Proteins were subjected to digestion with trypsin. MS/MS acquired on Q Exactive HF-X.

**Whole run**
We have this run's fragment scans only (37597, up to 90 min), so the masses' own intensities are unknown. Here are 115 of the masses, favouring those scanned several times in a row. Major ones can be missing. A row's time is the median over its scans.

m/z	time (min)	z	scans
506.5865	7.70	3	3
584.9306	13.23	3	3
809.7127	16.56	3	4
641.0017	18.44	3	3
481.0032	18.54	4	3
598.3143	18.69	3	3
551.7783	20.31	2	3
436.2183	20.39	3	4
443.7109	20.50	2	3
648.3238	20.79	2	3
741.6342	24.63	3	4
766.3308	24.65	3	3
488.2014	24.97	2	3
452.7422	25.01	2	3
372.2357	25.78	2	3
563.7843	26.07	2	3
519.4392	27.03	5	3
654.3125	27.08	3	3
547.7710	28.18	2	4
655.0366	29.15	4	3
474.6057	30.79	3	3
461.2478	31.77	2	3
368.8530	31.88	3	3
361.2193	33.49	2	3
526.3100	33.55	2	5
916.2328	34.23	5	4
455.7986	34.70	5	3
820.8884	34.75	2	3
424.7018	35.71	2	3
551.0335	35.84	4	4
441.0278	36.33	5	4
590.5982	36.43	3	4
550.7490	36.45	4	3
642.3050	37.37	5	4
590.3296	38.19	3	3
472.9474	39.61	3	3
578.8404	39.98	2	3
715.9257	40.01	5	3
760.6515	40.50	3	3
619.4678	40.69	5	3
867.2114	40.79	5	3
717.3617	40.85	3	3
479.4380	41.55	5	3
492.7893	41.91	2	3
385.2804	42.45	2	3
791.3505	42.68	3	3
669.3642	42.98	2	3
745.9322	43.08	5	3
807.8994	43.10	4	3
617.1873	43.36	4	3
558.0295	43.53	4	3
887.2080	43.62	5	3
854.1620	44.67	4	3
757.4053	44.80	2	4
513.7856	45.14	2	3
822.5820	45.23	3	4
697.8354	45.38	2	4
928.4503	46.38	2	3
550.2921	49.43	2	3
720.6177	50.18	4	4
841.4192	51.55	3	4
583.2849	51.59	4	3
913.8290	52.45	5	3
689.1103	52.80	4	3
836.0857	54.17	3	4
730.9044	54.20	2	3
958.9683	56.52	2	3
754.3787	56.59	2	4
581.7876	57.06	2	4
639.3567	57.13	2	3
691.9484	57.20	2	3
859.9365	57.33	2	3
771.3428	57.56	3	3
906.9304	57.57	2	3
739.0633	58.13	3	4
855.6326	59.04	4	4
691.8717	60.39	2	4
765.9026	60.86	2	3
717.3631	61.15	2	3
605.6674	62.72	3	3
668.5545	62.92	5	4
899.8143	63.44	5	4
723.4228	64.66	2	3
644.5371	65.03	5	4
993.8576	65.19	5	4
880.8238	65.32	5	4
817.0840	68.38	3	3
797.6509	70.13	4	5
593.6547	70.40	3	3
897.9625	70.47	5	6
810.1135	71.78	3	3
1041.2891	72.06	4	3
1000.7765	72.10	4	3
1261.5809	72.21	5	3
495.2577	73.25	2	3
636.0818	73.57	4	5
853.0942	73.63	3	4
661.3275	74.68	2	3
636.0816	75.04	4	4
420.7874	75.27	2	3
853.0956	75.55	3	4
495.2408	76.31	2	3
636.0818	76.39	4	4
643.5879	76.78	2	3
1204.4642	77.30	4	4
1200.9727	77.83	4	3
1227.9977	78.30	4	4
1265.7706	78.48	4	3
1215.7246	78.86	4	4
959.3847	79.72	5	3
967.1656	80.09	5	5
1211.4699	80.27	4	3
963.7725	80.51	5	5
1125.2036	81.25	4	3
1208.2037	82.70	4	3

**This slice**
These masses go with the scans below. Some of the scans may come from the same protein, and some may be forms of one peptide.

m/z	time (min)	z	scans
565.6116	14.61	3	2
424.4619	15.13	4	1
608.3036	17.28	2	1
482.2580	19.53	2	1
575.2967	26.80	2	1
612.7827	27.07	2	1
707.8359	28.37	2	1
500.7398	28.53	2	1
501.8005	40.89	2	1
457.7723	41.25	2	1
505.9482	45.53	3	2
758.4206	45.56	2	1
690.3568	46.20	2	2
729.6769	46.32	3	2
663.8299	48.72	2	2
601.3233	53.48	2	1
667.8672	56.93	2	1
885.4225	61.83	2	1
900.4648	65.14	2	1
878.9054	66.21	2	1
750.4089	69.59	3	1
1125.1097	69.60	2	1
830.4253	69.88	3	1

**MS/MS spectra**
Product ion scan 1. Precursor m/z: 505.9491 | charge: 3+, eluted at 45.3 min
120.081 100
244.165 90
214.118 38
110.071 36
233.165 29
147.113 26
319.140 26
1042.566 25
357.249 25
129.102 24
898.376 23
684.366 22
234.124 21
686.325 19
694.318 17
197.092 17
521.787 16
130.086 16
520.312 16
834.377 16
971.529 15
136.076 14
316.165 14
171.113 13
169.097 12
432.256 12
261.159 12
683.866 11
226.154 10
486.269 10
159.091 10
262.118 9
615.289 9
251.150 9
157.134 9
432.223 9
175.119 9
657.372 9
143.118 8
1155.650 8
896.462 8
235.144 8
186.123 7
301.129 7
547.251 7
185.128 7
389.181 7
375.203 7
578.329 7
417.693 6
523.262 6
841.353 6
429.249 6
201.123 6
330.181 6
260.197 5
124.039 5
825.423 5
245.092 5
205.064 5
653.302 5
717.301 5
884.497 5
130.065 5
Best match: VNFLASNLHYPLK - 99%
Labelled peaks: [(110.071, "H immonium"), (120.081, "F immonium"), (129.102, "y1-H2O"), (130.086, "y1-NH3"), (136.076, "Y immonium"), (147.113, "y1"), (157.134, "internal LA-CO"), (185.128, "internal LA"), (186.123, "a2"), (197.092, "b2-NH3"), (214.118, "b2"), (233.165, "internal FL-CO"), (234.124, "internal NF-CO"), (251.150, "internal LH"), (260.197, "y2"), (261.159, "internal FL"), (262.118, "internal NF"), (301.129, "internal HY"), (357.249, "y3"), (375.203, "internal NFL"), (486.269, "y8 2+"), (520.312, "y4"), (521.787, "y9 2+"), (578.329, "y10 2+"), (657.372, "y5"), (884.497, "y7"), (971.529, "y8"), (1042.566, "y9"), (1155.650, "y10")]

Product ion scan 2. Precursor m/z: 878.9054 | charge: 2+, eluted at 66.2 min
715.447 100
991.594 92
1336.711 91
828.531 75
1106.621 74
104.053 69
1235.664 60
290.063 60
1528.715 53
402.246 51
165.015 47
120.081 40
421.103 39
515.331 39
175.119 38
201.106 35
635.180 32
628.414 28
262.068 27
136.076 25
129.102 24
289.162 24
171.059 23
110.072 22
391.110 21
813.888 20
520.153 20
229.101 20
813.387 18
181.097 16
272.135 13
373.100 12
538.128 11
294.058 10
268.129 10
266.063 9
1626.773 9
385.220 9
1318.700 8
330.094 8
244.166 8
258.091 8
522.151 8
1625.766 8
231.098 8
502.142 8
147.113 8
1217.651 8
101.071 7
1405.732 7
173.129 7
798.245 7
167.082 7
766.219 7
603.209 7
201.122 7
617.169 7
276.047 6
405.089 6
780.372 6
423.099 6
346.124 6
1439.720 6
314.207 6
Best match: MPC[+119.0041]AEDYLSLILNR - 90%
Labelled peaks: [(104.053, "M immonium"), (136.076, "Y immonium"), (173.129, "internal LS-CO"), (175.119, "y1"), (201.106, "a2"), (201.122, "internal LS"), (229.101, "b2"), (266.063, "internal C[+119.0041]A-CO"), (272.135, "y2-NH3"), (289.162, "y2"), (294.058, "internal C[+119.0041]A"), (314.207, "internal LSL"), (385.220, "y3-NH3"), (391.110, "internal PC[+119.0041]A"), (402.246, "y3"), (405.089, "internal C[+119.0041]AE-H2O"), (423.099, "internal C[+119.0041]AE"), (515.331, "y4"), (520.153, "internal PC[+119.0041]AE"), (522.151, "b4"), (538.128, "internal C[+119.0041]AED"), (628.414, "y5"), (635.180, "internal PC[+119.0041]AED"), (715.447, "y6"), (766.219, "b6"), (798.245, "internal PC[+119.0041]AEDY"), (813.387, "y13 2+"), (813.888, "y13 2+ 13C"), (828.531, "y7"), (991.594, "y8"), (1106.621, "y9"), (1217.651, "y10-H2O"), (1235.664, "y10"), (1528.715, "y12"), (1625.766, "y13"), (1626.773, "y13 13C")]

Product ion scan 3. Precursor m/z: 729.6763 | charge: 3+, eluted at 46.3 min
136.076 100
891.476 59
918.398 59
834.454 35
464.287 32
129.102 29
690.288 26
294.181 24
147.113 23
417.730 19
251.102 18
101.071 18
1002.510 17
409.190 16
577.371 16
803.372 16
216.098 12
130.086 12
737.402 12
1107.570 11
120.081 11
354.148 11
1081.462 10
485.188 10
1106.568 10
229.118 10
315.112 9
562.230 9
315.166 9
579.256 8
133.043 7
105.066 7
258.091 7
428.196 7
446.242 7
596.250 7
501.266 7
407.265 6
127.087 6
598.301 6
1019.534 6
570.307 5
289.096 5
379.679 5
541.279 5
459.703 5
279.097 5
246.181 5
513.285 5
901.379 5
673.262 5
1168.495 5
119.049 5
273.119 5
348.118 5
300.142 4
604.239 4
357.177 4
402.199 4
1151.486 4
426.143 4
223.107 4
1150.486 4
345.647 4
Best match: KADSC[+57.0215]QLDYSQGPC[+57.0215]LGLFK - 99%
Labelled peaks: [(101.071, "Q immonium"), (120.081, "F immonium"), (129.102, "y1-H2O"), (130.086, "y1-NH3"), (133.043, "C(cam) immonium"), (136.076, "Y immonium"), (147.113, "y1"), (216.098, "internal SQ"), (223.107, "internal YS-CO"), (229.118, "internal LD"), (251.102, "internal YS"), (258.091, "internal PC[+57.0215]"), (273.119, "internal SQG"), (279.097, "internal DY"), (289.096, "internal C[+57.0215]Q"), (294.181, "y2"), (315.112, "internal GPC[+57.0215]"), (315.166, "b3"), (345.647, "b6 2+"), (357.177, "internal QLD"), (402.199, "b4"), (407.265, "y3"), (417.730, "y7 2+"), (428.196, "internal GPC[+57.0215]L"), (446.242, "y8 2+"), (459.703, "b8 2+"), (464.287, "y4"), (541.279, "internal PC[+57.0215]LGL"), (562.230, "b5"), (577.371, "y5"), (673.262, "b6-NH3"), (690.288, "b6"), (737.402, "y6"), (803.372, "b7"), (834.454, "y7"), (891.476, "y8"), (901.379, "b8-NH3"), (918.398, "b8"), (1002.510, "y9-NH3"), (1019.534, "y9"), (1081.462, "b9"), (1106.568, "y10"), (1107.570, "y10 13C"), (1150.486, "b10-H2O"), (1151.486, "b10-H2O 13C"), (1168.495, "b10")]

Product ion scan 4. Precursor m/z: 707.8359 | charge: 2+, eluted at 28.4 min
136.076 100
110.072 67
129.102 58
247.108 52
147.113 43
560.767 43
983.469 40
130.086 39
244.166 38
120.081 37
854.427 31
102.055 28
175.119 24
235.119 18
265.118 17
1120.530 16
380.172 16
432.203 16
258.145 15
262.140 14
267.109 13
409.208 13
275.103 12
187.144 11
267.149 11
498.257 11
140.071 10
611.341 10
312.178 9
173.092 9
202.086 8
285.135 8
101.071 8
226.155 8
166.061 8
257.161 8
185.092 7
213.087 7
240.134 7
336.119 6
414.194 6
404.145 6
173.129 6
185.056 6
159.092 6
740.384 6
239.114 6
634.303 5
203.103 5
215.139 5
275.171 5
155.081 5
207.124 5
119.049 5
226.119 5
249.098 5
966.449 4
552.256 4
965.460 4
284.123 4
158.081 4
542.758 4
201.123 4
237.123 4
Best match: FFHENEIWHR - 99%
Labelled peaks: [(102.055, "E immonium"), (110.072, "H immonium"), (120.081, "F immonium"), (159.092, "W immonium"), (175.119, "y1"), (267.149, "a2"), (312.178, "y2"), (414.194, "b3-H2O"), (432.203, "b3"), (498.257, "y3"), (552.256, "b8 2+"), (560.767, "y8 2+"), (611.341, "y4"), (634.303, "y9 2+"), (740.384, "y5"), (854.427, "y6"), (965.460, "y7-H2O"), (966.449, "y7-NH3"), (983.469, "y7"), (1120.530, "y8")]

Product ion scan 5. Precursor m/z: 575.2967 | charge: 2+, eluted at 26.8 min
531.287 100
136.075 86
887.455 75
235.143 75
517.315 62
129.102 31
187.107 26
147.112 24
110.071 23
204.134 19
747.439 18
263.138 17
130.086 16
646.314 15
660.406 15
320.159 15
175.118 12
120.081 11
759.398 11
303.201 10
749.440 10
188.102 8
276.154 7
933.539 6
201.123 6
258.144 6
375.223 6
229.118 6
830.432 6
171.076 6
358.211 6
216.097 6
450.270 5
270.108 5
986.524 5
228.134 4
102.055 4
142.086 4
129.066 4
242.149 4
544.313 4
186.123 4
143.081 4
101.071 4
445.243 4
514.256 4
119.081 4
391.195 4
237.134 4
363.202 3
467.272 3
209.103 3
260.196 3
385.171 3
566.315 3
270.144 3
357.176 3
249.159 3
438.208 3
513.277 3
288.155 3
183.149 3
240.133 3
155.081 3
Best match: YVGALDPTASR - 99%
Labelled peaks: [(101.071, "internal GA-CO"), (129.066, "internal GA"), (136.075, "Y immonium"), (175.118, "y1"), (201.123, "internal LD-CO"), (228.134, "internal VGA"), (229.118, "internal LD"), (235.143, "a2"), (242.149, "internal GAL"), (263.138, "b2"), (270.144, "internal PTA"), (320.159, "b3"), (357.176, "internal GALD"), (363.202, "a4"), (385.171, "internal DPTA"), (391.195, "b4"), (513.277, "y5-H2O"), (514.256, "y5-NH3"), (531.287, "y5"), (646.314, "y6"), (759.398, "y7"), (830.432, "y8"), (887.455, "y9"), (986.524, "y10")]

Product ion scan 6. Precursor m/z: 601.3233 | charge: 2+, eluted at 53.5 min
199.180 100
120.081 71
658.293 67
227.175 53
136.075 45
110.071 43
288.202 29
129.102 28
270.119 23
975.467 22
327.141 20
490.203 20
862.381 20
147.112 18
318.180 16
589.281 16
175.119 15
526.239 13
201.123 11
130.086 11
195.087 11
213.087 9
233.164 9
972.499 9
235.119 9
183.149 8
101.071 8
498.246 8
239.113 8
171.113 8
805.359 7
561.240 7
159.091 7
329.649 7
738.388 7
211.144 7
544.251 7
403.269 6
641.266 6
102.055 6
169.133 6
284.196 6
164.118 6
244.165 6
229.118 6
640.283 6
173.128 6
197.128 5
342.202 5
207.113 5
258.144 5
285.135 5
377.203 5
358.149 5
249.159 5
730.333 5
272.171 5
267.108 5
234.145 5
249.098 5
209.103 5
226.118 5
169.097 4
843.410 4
Best match: LIIGFPAYGHN - 99%
Labelled peaks: [(110.071, "H immonium"), (120.081, "F immonium"), (136.075, "Y immonium"), (169.097, "internal PA"), (171.113, "internal IG"), (195.087, "internal GH"), (199.180, "a2"), (227.175, "b2"), (270.119, "y2"), (284.196, "internal IIG"), (318.180, "internal IGF"), (327.141, "y3"), (329.649, "y6 2+"), (358.149, "internal YGH"), (490.203, "y4"), (526.239, "internal PAYGH"), (561.240, "y5"), (641.266, "y6-NH3"), (658.293, "y6"), (805.359, "y7"), (862.381, "y8"), (975.467, "y9")]

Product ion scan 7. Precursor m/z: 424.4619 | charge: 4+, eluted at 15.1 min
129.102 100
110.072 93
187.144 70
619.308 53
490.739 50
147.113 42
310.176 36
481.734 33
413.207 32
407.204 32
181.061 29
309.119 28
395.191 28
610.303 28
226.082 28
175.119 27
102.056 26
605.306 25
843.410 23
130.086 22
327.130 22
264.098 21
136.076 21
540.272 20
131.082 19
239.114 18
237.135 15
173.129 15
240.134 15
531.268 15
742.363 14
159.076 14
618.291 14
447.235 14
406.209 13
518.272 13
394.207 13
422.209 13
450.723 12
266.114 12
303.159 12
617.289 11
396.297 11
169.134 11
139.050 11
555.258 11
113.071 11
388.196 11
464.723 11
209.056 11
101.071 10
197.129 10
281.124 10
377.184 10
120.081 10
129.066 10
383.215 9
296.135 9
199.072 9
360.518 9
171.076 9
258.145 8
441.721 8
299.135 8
Best match: ENTLGTVHTHSAHYK - 99%
Labelled peaks: [(102.056, "a1"), (110.072, "H immonium"), (129.102, "y1-H2O"), (130.086, "y1-NH3"), (131.082, "internal GT-CO"), (136.076, "Y immonium"), (147.113, "y1"), (159.076, "internal GT"), (226.082, "b2-H2O"), (237.135, "internal VH"), (239.114, "internal HT"), (240.134, "internal GTV-H2O"), (258.145, "internal GTV"), (296.135, "internal HSA"), (303.159, "y5 2+"), (310.176, "y2"), (327.130, "b3-H2O"), (360.518, "y9 3+"), (413.207, "y11 3+"), (422.209, "y7 2+"), (447.235, "y3"), (481.734, "y8-H2O 2+"), (490.739, "y8 2+"), (518.272, "y4"), (531.268, "y9-H2O 2+"), (540.272, "y9 2+"), (605.306, "y5"), (610.303, "y11-H2O 2+"), (619.308, "y11 2+"), (742.363, "y6"), (843.410, "y7")]

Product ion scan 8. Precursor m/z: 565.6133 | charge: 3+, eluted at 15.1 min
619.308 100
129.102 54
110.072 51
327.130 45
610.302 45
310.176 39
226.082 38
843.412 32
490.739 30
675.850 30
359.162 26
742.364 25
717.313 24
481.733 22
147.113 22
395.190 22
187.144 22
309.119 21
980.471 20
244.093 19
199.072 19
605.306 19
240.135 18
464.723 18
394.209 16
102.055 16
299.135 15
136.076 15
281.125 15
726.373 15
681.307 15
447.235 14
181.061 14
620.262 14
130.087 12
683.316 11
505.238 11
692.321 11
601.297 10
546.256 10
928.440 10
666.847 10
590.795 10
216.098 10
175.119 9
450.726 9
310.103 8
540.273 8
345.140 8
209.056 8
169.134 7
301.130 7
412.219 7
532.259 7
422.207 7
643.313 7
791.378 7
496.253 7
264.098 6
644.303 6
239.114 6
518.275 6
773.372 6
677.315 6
The same neutral mass as scan 7, at another charge and at about the same time. Shared peaks include scan 7's y4, y5, y6, y7, y7 2+, y8 2+, y9 2+ and y11 2+.
Best match: ENTLGTVHTHSAHYK - 99%
Labelled peaks: [(102.055, "a1"), (110.072, "H immonium"), (129.102, "y1-H2O"), (130.087, "y1-NH3"), (136.076, "Y immonium"), (147.113, "y1"), (216.098, "a2"), (226.082, "b2-H2O"), (239.114, "internal HT"), (244.093, "b2"), (301.130, "internal HY"), (310.176, "y2"), (327.130, "b3-H2O"), (345.140, "b3"), (422.207, "y7 2+"), (447.235, "y3"), (481.733, "y8-H2O 2+"), (490.739, "y8 2+"), (518.275, "y4"), (540.273, "y9 2+"), (590.795, "y10 2+"), (605.306, "y5"), (610.302, "y11-H2O 2+"), (619.308, "y11 2+"), (666.847, "y12-H2O 2+"), (675.850, "y12 2+"), (726.373, "y13 2+"), (742.364, "y6"), (843.412, "y7"), (980.471, "y8")]

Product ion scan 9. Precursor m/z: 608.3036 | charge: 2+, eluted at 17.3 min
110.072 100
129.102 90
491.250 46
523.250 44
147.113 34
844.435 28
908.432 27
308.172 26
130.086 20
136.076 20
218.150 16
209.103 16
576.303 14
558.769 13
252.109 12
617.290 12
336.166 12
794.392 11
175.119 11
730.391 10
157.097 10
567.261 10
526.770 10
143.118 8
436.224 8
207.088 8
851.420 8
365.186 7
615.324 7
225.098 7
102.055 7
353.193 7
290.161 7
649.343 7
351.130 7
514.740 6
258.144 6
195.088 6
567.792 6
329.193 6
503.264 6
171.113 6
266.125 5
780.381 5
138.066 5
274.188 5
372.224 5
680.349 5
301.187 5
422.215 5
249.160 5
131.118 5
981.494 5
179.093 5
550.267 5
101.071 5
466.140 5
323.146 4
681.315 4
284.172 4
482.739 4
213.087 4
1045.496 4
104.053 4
Best match: VAHNNLMAM[+15.9949]AK - 99%
Labelled peaks: [(104.053, "M immonium"), (110.072, "H immonium"), (129.102, "y1-H2O"), (130.086, "y1-NH3"), (143.118, "a2"), (147.113, "y1"), (171.113, "b2"), (209.103, "internal AH"), (218.150, "y2"), (252.109, "internal HN"), (290.161, "b3-H2O"), (301.187, "y3-CH4SO"), (308.172, "b3"), (323.146, "internal AHN"), (365.186, "y3"), (372.224, "y4-CH4SO"), (422.215, "b4"), (436.224, "y4"), (491.250, "y9-CH4SO 2+"), (503.264, "y5-CH4SO"), (514.740, "y9-NH3 2+"), (523.250, "y9 2+"), (526.770, "y10-CH4SO 2+"), (558.769, "y10 2+"), (567.261, "y5"), (576.303, "precursor-CH4SO 2+"), (649.343, "b6"), (680.349, "y6"), (730.391, "y7-CH4SO"), (780.381, "b7"), (794.392, "y7"), (844.435, "y8-CH4SO"), (851.420, "b8"), (908.432, "y8"), (981.494, "y9-CH4SO"), (1045.496, "y9")]

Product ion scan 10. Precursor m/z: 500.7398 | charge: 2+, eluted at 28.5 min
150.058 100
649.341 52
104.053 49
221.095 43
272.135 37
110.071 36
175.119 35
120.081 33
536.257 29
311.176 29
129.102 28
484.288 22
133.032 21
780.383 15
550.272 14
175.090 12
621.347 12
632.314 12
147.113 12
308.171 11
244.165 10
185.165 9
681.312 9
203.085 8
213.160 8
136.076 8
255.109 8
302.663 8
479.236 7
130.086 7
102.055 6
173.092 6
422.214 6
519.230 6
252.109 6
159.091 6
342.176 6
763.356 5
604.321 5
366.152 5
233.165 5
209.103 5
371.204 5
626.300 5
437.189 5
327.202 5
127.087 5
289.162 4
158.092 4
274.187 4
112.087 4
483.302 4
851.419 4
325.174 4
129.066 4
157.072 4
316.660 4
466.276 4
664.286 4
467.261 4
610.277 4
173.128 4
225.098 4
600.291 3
Relative to scan 9, this peptide measures about 215.13 Da lighter. Shared peaks include scan 9's b3, b4, b6, b7 and b8. Moved by the same mass: scan 9's y3 to 150.058 (y1 here), y4 to 221.095 (y2 here).
Best match: VAHNNLMAM - 99%
Labelled peaks: [(104.053, "M immonium"), (110.071, "H immonium"), (150.058, "y1"), (203.085, "y2-H2O"), (209.103, "internal AH"), (221.095, "y2"), (252.109, "internal HN"), (308.171, "b3"), (316.660, "b6-NH3 2+"), (325.174, "b6 2+"), (342.176, "internal NNL"), (366.152, "internal HNN"), (422.214, "b4"), (437.189, "internal AHNN"), (479.236, "internal HNNL"), (519.230, "b5-NH3"), (536.257, "b5"), (621.347, "a6"), (632.314, "b6-NH3"), (649.341, "b6"), (763.356, "b7-NH3"), (780.383, "b7"), (851.419, "b8")]

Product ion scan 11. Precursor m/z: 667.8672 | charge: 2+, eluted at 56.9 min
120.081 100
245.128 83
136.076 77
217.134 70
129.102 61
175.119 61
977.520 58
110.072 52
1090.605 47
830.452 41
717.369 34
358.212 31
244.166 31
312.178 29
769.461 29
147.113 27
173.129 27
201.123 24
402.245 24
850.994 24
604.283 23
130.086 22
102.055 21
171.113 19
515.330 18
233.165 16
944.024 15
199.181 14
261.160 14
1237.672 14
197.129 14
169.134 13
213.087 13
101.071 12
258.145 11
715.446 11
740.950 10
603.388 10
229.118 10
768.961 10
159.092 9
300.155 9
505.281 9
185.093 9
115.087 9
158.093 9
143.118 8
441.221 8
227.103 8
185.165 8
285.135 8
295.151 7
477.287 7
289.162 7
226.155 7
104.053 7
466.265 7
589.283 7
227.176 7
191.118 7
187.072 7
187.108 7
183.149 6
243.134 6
Best match: PFLFLIYEHR - 99%
Labelled peaks: [(102.055, "E immonium"), (110.072, "H immonium"), (120.081, "F immonium"), (136.076, "Y immonium"), (158.093, "y1-NH3"), (175.119, "y1"), (199.181, "internal LI-CO"), (217.134, "a2"), (227.176, "internal LI"), (233.165, "internal FL-CO"), (245.128, "b2"), (261.160, "internal FL"), (295.151, "y2-NH3"), (312.178, "y2"), (358.212, "b3"), (441.221, "y3"), (477.287, "a4"), (505.281, "b4"), (604.283, "y4"), (717.369, "y5"), (830.452, "y6"), (977.520, "y7"), (1090.605, "y8"), (1237.672, "y9")]

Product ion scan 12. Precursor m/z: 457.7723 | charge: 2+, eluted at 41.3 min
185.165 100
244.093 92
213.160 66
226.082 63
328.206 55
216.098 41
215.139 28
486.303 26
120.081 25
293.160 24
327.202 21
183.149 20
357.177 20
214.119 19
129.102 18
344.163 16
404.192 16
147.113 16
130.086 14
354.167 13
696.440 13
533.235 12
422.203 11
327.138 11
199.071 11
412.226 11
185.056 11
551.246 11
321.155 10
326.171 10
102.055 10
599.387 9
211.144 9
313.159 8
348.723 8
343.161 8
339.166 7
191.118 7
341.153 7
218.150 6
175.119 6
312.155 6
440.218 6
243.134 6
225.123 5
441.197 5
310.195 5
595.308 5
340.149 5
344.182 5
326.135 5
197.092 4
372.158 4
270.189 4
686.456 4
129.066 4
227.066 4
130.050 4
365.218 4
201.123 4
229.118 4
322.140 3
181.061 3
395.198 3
Best match: FAPITLPR - 60%; or something unlisted - 40%
Labelled peaks: [(120.081, "F immonium"), (175.119, "y1"), (191.118, "a2"), (348.723, "y6 2+"), (486.303, "y4"), (599.387, "y5"), (696.440, "y6")]

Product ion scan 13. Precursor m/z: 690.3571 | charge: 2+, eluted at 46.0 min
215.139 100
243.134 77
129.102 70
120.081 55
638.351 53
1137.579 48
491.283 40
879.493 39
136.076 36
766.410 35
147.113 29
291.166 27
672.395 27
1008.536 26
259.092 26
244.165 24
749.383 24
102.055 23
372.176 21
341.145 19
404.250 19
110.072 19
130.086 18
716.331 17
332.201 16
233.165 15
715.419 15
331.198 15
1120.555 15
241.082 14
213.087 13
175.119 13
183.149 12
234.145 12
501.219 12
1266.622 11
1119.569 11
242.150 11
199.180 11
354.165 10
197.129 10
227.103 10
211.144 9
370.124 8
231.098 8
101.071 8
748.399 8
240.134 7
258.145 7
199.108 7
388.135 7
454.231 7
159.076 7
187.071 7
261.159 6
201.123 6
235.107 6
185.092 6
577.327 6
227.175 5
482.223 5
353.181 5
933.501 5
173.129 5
Best match: LEEELQFSLGSK - 99%
Labelled peaks: [(101.071, "Q immonium"), (102.055, "E immonium"), (120.081, "F immonium"), (129.102, "y1-H2O"), (130.086, "y1-NH3"), (147.113, "y1"), (173.129, "internal SL-CO"), (201.123, "internal SL"), (215.139, "a2"), (231.098, "internal EE-CO"), (234.145, "y2"), (235.107, "internal FS"), (240.134, "internal SLG-H2O"), (241.082, "internal EE-H2O"), (242.150, "internal LQ"), (243.134, "b2"), (258.145, "internal SLG"), (259.092, "internal EE"), (291.166, "y3"), (354.165, "b3-H2O"), (370.124, "internal EEE-H2O"), (372.176, "b3"), (388.135, "internal EEE"), (404.250, "y4"), (491.283, "y5"), (501.219, "b4"), (638.351, "y6"), (748.399, "y7-H2O"), (749.383, "y7-NH3"), (766.410, "y7"), (879.493, "y8"), (1008.536, "y9"), (1119.569, "y10-H2O"), (1120.555, "y10-NH3"), (1137.579, "y10"), (1266.622, "y11")]

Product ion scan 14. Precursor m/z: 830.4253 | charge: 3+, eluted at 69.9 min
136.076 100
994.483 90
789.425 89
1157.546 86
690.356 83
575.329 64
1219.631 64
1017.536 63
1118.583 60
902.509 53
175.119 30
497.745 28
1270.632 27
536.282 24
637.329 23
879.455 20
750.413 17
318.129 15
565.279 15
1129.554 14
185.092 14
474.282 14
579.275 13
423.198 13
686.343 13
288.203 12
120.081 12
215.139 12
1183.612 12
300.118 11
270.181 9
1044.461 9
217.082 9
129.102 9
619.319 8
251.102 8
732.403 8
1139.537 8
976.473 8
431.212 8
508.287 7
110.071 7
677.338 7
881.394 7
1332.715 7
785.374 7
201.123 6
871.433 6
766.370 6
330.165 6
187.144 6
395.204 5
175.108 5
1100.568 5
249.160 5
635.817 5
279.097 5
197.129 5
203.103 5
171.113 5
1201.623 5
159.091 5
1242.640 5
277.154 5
Best match: IGDHLTLEDYLTTDLVDTWLR - 99%
Labelled peaks: [(110.071, "H immonium"), (136.076, "Y immonium"), (159.091, "W immonium"), (171.113, "b2"), (175.108, "internal TT-CO"), (175.119, "y1"), (185.092, "internal TT-H2O"), (187.144, "internal LT-CO"), (197.129, "internal LT-H2O"), (203.103, "internal TT"), (215.139, "internal LT"), (217.082, "internal TD"), (249.160, "internal YL-CO"), (251.102, "internal DY-CO"), (277.154, "internal YL"), (279.097, "internal DY"), (288.203, "y2"), (300.118, "internal TTD-H2O"), (318.129, "internal TTD"), (330.165, "internal TDL"), (395.204, "a4"), (423.198, "b4"), (431.212, "internal LTTD"), (474.282, "y3"), (497.745, "b9 2+"), (508.287, "a5"), (536.282, "b5"), (575.329, "y4"), (579.275, "b10 2+"), (619.319, "b6-H2O"), (635.817, "b11 2+"), (637.329, "b6"), (677.338, "b12-H2O 2+"), (686.343, "b12 2+"), (690.356, "y5"), (732.403, "b7-H2O"), (750.413, "b7"), (785.374, "b14-H2O 2+"), (789.425, "y6"), (879.455, "b8"), (902.509, "y7"), (976.473, "b9-H2O"), (994.483, "b9"), (1017.536, "y8"), (1100.568, "y9-H2O"), (1118.583, "y9"), (1129.554, "a10"), (1139.537, "b10-H2O"), (1157.546, "b10"), (1201.623, "y10-H2O"), (1219.631, "y10"), (1242.640, "a11"), (1270.632, "b11"), (1332.715, "y11")]

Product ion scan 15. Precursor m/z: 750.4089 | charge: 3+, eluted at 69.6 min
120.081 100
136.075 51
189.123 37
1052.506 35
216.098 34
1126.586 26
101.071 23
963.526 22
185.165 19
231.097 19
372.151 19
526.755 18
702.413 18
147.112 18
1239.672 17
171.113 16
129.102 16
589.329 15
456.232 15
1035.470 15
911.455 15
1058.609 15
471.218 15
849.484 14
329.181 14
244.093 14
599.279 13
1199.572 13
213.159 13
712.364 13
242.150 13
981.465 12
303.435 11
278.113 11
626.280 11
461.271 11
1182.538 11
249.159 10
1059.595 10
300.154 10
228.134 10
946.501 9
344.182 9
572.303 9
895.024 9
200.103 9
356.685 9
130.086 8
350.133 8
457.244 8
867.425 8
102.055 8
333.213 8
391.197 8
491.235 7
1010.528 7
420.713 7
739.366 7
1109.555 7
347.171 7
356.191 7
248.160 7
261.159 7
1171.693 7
Best match: NEQVQIQAVLYNFLQQSVK - 90%
Labelled peaks: [(101.071, "Q immonium"), (102.055, "E immonium"), (120.081, "F immonium"), (129.102, "y1-H2O"), (130.086, "y1-NH3"), (136.075, "Y immonium"), (147.112, "y1"), (171.113, "internal AV"), (185.165, "internal VL-CO"), (200.103, "internal QA"), (213.159, "internal VL"), (216.098, "a2"), (228.134, "internal QV"), (242.150, "internal QI"), (244.093, "b2"), (261.159, "internal FL"), (278.113, "internal YN"), (333.213, "y3"), (356.191, "internal QVQ"), (372.151, "b3"), (391.197, "internal LYN"), (461.271, "y4"), (471.218, "b4"), (572.303, "y5-NH3"), (589.329, "y5"), (599.279, "b5"), (702.413, "y6"), (712.364, "b6"), (849.484, "y7"), (911.455, "b8"), (946.501, "y8-NH3"), (963.526, "y8"), (1010.528, "b9"), (1109.555, "y9-NH3"), (1126.586, "y9"), (1239.672, "y10")]

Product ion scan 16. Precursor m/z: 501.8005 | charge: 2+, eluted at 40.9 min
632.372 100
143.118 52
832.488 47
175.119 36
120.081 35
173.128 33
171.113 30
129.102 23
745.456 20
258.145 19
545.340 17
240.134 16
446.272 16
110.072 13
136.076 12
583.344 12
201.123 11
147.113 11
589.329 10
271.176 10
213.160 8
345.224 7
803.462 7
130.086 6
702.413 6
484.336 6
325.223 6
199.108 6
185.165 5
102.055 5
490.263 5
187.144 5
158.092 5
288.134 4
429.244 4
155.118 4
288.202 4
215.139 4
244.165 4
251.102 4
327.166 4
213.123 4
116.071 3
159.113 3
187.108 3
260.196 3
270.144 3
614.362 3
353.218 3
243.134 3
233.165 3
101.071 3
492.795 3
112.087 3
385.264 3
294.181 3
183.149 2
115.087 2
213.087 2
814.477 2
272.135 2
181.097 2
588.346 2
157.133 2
Best match: GLSISVTGIR - 99%
Labelled peaks: [(112.087, "R-NH3 immonium"), (143.118, "a2"), (158.092, "y1-NH3"), (159.113, "internal SV-CO"), (171.113, "b2"), (173.128, "internal LS-CO"), (175.119, "y1"), (187.108, "internal SV"), (201.123, "internal LS"), (240.134, "b3-H2O"), (258.145, "b3"), (271.176, "y2-NH3"), (288.202, "y2"), (345.224, "y3"), (353.218, "b4-H2O"), (429.244, "y4-NH3"), (446.272, "y4"), (492.795, "precursor-H2O 2+"), (545.340, "y5"), (614.362, "y6-H2O"), (632.372, "y6"), (745.456, "y7"), (814.477, "y8-H2O"), (832.488, "y8")]

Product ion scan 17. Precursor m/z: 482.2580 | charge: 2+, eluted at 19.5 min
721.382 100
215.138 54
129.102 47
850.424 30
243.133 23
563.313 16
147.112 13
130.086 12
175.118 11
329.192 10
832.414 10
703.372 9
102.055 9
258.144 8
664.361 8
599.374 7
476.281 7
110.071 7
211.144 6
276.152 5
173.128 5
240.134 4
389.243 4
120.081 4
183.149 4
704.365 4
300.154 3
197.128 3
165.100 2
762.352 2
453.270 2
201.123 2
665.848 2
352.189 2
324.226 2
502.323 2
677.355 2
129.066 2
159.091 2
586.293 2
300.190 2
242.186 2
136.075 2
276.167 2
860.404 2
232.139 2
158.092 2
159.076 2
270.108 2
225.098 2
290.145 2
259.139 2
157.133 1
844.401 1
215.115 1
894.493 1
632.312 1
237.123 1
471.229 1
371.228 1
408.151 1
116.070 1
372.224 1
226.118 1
Best match: LEGTSSLTR - 99%
Labelled peaks: [(102.055, "E immonium"), (158.092, "y1-NH3"), (159.076, "internal GT"), (173.128, "internal SL-CO"), (175.118, "y1"), (201.123, "internal SL"), (215.138, "a2"), (243.133, "b2"), (259.139, "y2-NH3"), (276.167, "y2"), (300.154, "b3"), (352.189, "y7-H2O 2+"), (372.224, "y3-NH3"), (476.281, "y4"), (563.313, "y5"), (664.361, "y6"), (703.372, "y7-H2O"), (721.382, "y7"), (832.414, "y8-H2O"), (850.424, "y8")]

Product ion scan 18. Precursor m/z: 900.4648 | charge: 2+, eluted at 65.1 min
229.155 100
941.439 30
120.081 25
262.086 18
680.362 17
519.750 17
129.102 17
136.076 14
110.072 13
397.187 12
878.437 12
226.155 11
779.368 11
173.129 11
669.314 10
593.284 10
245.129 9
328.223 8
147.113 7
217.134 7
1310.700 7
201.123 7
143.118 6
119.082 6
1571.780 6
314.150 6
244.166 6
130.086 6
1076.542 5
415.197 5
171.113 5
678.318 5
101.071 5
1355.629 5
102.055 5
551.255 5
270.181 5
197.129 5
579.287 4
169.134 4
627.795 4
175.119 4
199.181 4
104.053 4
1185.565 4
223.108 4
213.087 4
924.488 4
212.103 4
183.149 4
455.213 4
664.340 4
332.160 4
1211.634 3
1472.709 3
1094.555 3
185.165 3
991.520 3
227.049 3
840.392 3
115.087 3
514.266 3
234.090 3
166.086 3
Best match: TC[+57.0215]PKPDELPFSTVVPL - 85%; or something unlisted - 15%
Labelled peaks: [(102.055, "E immonium"), (120.081, "F immonium"), (169.134, "internal VP-CO"), (173.129, "internal TV-CO"), (197.129, "internal VP"), (201.123, "internal TV"), (213.087, "internal PD"), (217.134, "internal PF-CO"), (226.155, "internal PK"), (229.155, "y2"), (234.090, "a2"), (245.129, "internal PF"), (262.086, "b2"), (314.150, "internal PFS-H2O"), (328.223, "y3"), (332.160, "internal PFS"), (455.213, "internal PDEL"), (519.750, "b9 2+"), (593.284, "b10 2+"), (627.795, "b11-H2O 2+"), (678.318, "b12-H2O 2+"), (680.362, "internal PKPDEL"), (941.439, "b8"), (1185.565, "b10"), (1355.629, "b12-H2O"), (1472.709, "b13"), (1571.780, "b14")]

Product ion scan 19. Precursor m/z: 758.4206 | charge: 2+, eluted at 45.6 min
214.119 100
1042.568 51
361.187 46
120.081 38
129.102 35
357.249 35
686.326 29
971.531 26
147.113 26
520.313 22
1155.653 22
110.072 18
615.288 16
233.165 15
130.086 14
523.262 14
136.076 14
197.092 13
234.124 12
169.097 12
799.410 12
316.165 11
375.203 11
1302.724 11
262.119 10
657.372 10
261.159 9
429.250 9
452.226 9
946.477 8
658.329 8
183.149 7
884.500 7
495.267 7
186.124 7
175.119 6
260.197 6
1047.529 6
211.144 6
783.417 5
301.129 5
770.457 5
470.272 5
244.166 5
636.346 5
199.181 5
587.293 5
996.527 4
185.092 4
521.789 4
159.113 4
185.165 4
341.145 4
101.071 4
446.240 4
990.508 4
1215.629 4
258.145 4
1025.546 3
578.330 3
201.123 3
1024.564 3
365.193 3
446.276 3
Same neutral mass as scan 1, in a different charge state and at about the same time. Recurring here: that scan's y4, y5, y7, y8, y9, y9 2+, y10 and y10 2+.
Best match: VNFLASNLHYPLK - 99%
Labelled peaks: [(110.072, "H immonium"), (120.081, "F immonium"), (129.102, "y1-H2O"), (130.086, "y1-NH3"), (136.076, "Y immonium"), (147.113, "y1"), (183.149, "internal PL-CO"), (186.124, "a2"), (197.092, "b2-NH3"), (211.144, "internal PL"), (214.119, "b2"), (233.165, "internal FL-CO"), (234.124, "internal NF-CO"), (260.197, "y2"), (261.159, "internal FL"), (262.119, "internal NF"), (301.129, "internal HY"), (357.249, "y3"), (361.187, "b3"), (365.193, "internal NLH"), (375.203, "internal NFL"), (446.240, "internal NFLA"), (452.226, "internal SNLH"), (520.313, "y4"), (521.789, "y9 2+"), (578.330, "y10 2+"), (657.372, "y5"), (770.457, "y6"), (884.500, "y7"), (971.531, "y8"), (996.527, "b9"), (1024.564, "y9-H2O"), (1025.546, "y9-NH3"), (1042.568, "y9"), (1155.653, "y10"), (1302.724, "y11")]

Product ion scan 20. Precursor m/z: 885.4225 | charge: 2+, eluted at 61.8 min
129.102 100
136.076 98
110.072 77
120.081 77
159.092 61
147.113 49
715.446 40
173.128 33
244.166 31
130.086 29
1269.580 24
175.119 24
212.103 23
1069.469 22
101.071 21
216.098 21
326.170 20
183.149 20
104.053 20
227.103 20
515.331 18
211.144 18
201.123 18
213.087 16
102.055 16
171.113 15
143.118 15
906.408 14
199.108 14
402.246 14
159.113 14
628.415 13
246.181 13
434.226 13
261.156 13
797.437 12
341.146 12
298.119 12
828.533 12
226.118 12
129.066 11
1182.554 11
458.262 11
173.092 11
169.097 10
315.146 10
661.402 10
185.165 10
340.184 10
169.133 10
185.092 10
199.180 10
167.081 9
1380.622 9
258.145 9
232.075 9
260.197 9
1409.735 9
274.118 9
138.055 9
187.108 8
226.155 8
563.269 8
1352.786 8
Best match: VSWQSLYDDIETGEK - 90%
Labelled peaks: [(101.071, "Q immonium"), (102.055, "E immonium"), (129.102, "y1-H2O"), (130.086, "y1-NH3"), (136.076, "Y immonium"), (147.113, "y1"), (159.092, "W immonium"), (159.113, "a2"), (169.097, "b2-H2O"), (187.108, "b2"), (258.145, "y2-H2O"), (434.226, "y4"), (563.269, "y5"), (906.408, "y8"), (1069.469, "y9"), (1182.554, "y10"), (1269.580, "y11"), (1380.622, "y12-NH3")]

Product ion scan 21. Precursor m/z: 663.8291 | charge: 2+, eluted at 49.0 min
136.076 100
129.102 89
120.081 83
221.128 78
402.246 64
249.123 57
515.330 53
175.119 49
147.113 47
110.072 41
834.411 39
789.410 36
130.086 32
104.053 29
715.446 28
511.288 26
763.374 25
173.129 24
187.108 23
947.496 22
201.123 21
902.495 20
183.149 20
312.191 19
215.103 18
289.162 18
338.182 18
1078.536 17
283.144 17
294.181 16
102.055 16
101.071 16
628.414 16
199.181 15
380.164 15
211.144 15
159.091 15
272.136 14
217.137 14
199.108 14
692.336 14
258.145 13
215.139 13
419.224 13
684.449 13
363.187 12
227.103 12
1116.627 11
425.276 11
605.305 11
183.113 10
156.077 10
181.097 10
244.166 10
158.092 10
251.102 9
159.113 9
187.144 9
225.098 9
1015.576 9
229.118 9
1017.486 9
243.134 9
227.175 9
Best match: TFMLAASWNGTK - 99%
Labelled peaks: [(104.053, "M immonium"), (120.081, "F immonium"), (129.102, "y1-H2O"), (130.086, "y1-NH3"), (147.113, "y1"), (159.091, "W immonium"), (221.128, "a2"), (249.123, "b2"), (380.164, "b3"), (419.224, "y4"), (605.305, "y5"), (692.336, "y6"), (763.374, "y7"), (834.411, "y8"), (947.496, "y9"), (1078.536, "y10")]

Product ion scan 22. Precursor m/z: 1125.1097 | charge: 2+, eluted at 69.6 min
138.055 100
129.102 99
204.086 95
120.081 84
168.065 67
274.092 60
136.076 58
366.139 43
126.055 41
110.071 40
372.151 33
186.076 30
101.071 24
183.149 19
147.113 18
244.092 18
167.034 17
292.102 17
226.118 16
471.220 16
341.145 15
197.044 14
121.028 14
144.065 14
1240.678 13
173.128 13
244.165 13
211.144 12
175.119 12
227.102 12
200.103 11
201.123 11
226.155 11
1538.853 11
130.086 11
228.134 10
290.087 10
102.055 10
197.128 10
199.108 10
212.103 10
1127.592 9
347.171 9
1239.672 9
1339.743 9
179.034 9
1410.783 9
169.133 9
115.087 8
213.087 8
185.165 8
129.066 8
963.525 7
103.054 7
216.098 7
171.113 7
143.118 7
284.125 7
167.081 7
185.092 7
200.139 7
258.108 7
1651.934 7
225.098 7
The same neutral mass as scan 15, at another charge and at about the same time. The peaks in common include that scan's b2, b3, b4, y1, y8 and y10.
Best match: NEQVQIQAVLYNFLQQSVK - 90%
Labelled peaks: [(101.071, "Q immonium"), (102.055, "E immonium"), (120.081, "F immonium"), (129.102, "y1-H2O"), (130.086, "y1-NH3"), (136.076, "Y immonium"), (147.113, "y1"), (216.098, "a2"), (244.092, "b2"), (372.151, "b3"), (471.220, "b4"), (963.525, "y8"), (1239.672, "y10"), (1240.678, "y10 13C")]

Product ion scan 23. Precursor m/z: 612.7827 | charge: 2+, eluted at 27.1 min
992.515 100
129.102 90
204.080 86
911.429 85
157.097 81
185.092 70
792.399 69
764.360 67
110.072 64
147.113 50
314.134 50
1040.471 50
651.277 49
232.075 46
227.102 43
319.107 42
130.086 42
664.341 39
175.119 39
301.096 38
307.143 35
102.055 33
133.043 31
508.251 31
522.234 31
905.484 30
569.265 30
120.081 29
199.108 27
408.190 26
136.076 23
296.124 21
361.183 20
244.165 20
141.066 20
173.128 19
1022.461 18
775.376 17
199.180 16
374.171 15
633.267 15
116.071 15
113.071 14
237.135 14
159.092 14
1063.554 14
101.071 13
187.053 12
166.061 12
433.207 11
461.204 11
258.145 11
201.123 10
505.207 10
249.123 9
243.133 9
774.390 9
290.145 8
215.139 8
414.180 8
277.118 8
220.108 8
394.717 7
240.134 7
Best match: SPEFLENTC[+57.0215]K - 99%
Labelled peaks: [(102.055, "E immonium"), (120.081, "F immonium"), (129.102, "y1-H2O"), (130.086, "y1-NH3"), (133.043, "C(cam) immonium"), (147.113, "y1"), (157.097, "a2"), (185.092, "b2"), (199.108, "internal PE-CO"), (215.139, "internal LE-CO"), (227.102, "internal PE"), (243.133, "internal LE"), (249.123, "internal EF-CO"), (277.118, "internal EF"), (296.124, "b3-H2O"), (307.143, "y2"), (314.134, "b3"), (374.171, "y6-NH3 2+"), (408.190, "y3"), (433.207, "a4"), (461.204, "b4"), (505.207, "y4-NH3"), (522.234, "y4"), (569.265, "y9 2+"), (633.267, "y5-H2O"), (651.277, "y5"), (764.360, "y6"), (911.429, "y7"), (1022.461, "y8-H2O"), (1040.471, "y8")]

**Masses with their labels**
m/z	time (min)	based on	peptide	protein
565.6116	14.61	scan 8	ENTLGTVHTHSAHYK	-
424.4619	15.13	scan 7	ENTLGTVHTHSAHYK	-
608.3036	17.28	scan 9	VAHNNLMAM[+15.9949]AK	-
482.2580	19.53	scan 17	LEGTSSLTR	-
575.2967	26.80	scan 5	YVGALDPTASR	-
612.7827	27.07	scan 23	SPEFLENTC[+57.0215]K	-
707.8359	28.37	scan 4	FFHENEIWHR	-
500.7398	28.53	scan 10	VAHNNLMAM	C4B (or a close relative)
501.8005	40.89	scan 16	GLSISVTGIR	-
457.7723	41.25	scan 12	FAPITLPR (uncertain)	-
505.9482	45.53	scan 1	VNFLASNLHYPLK	-
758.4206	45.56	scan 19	VNFLASNLHYPLK	-
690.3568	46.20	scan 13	LEEELQFSLGSK	C4B (or a close relative)
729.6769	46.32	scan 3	KADSC[+57.0215]QLDYSQGPC[+57.0215]LGLFK	-
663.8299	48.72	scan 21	TFMLAASWNGTK	-
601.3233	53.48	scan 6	LIIGFPAYGHN	-
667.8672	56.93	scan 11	PFLFLIYEHR	SERPIND1
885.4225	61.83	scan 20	VSWQSLYDDIETGEK	-
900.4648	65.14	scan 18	TC[+57.0215]PKPDELPFSTVVPL	-
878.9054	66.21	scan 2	MPC[+119.0041]AEDYLSLILNR	-
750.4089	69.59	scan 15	NEQVQIQAVLYNFLQQSVK	-
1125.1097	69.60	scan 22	NEQVQIQAVLYNFLQQSVK	-
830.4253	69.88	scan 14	IGDHLTLEDYLTTDLVDTWLR	-

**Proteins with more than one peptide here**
- Scans 10 and 13: 2 peptides of Complement C4-B (C4B, P0C0L5). These scans cover residues 1212-1220 and 1354-1365 of its 1744 residues. Each could also come from a close relative.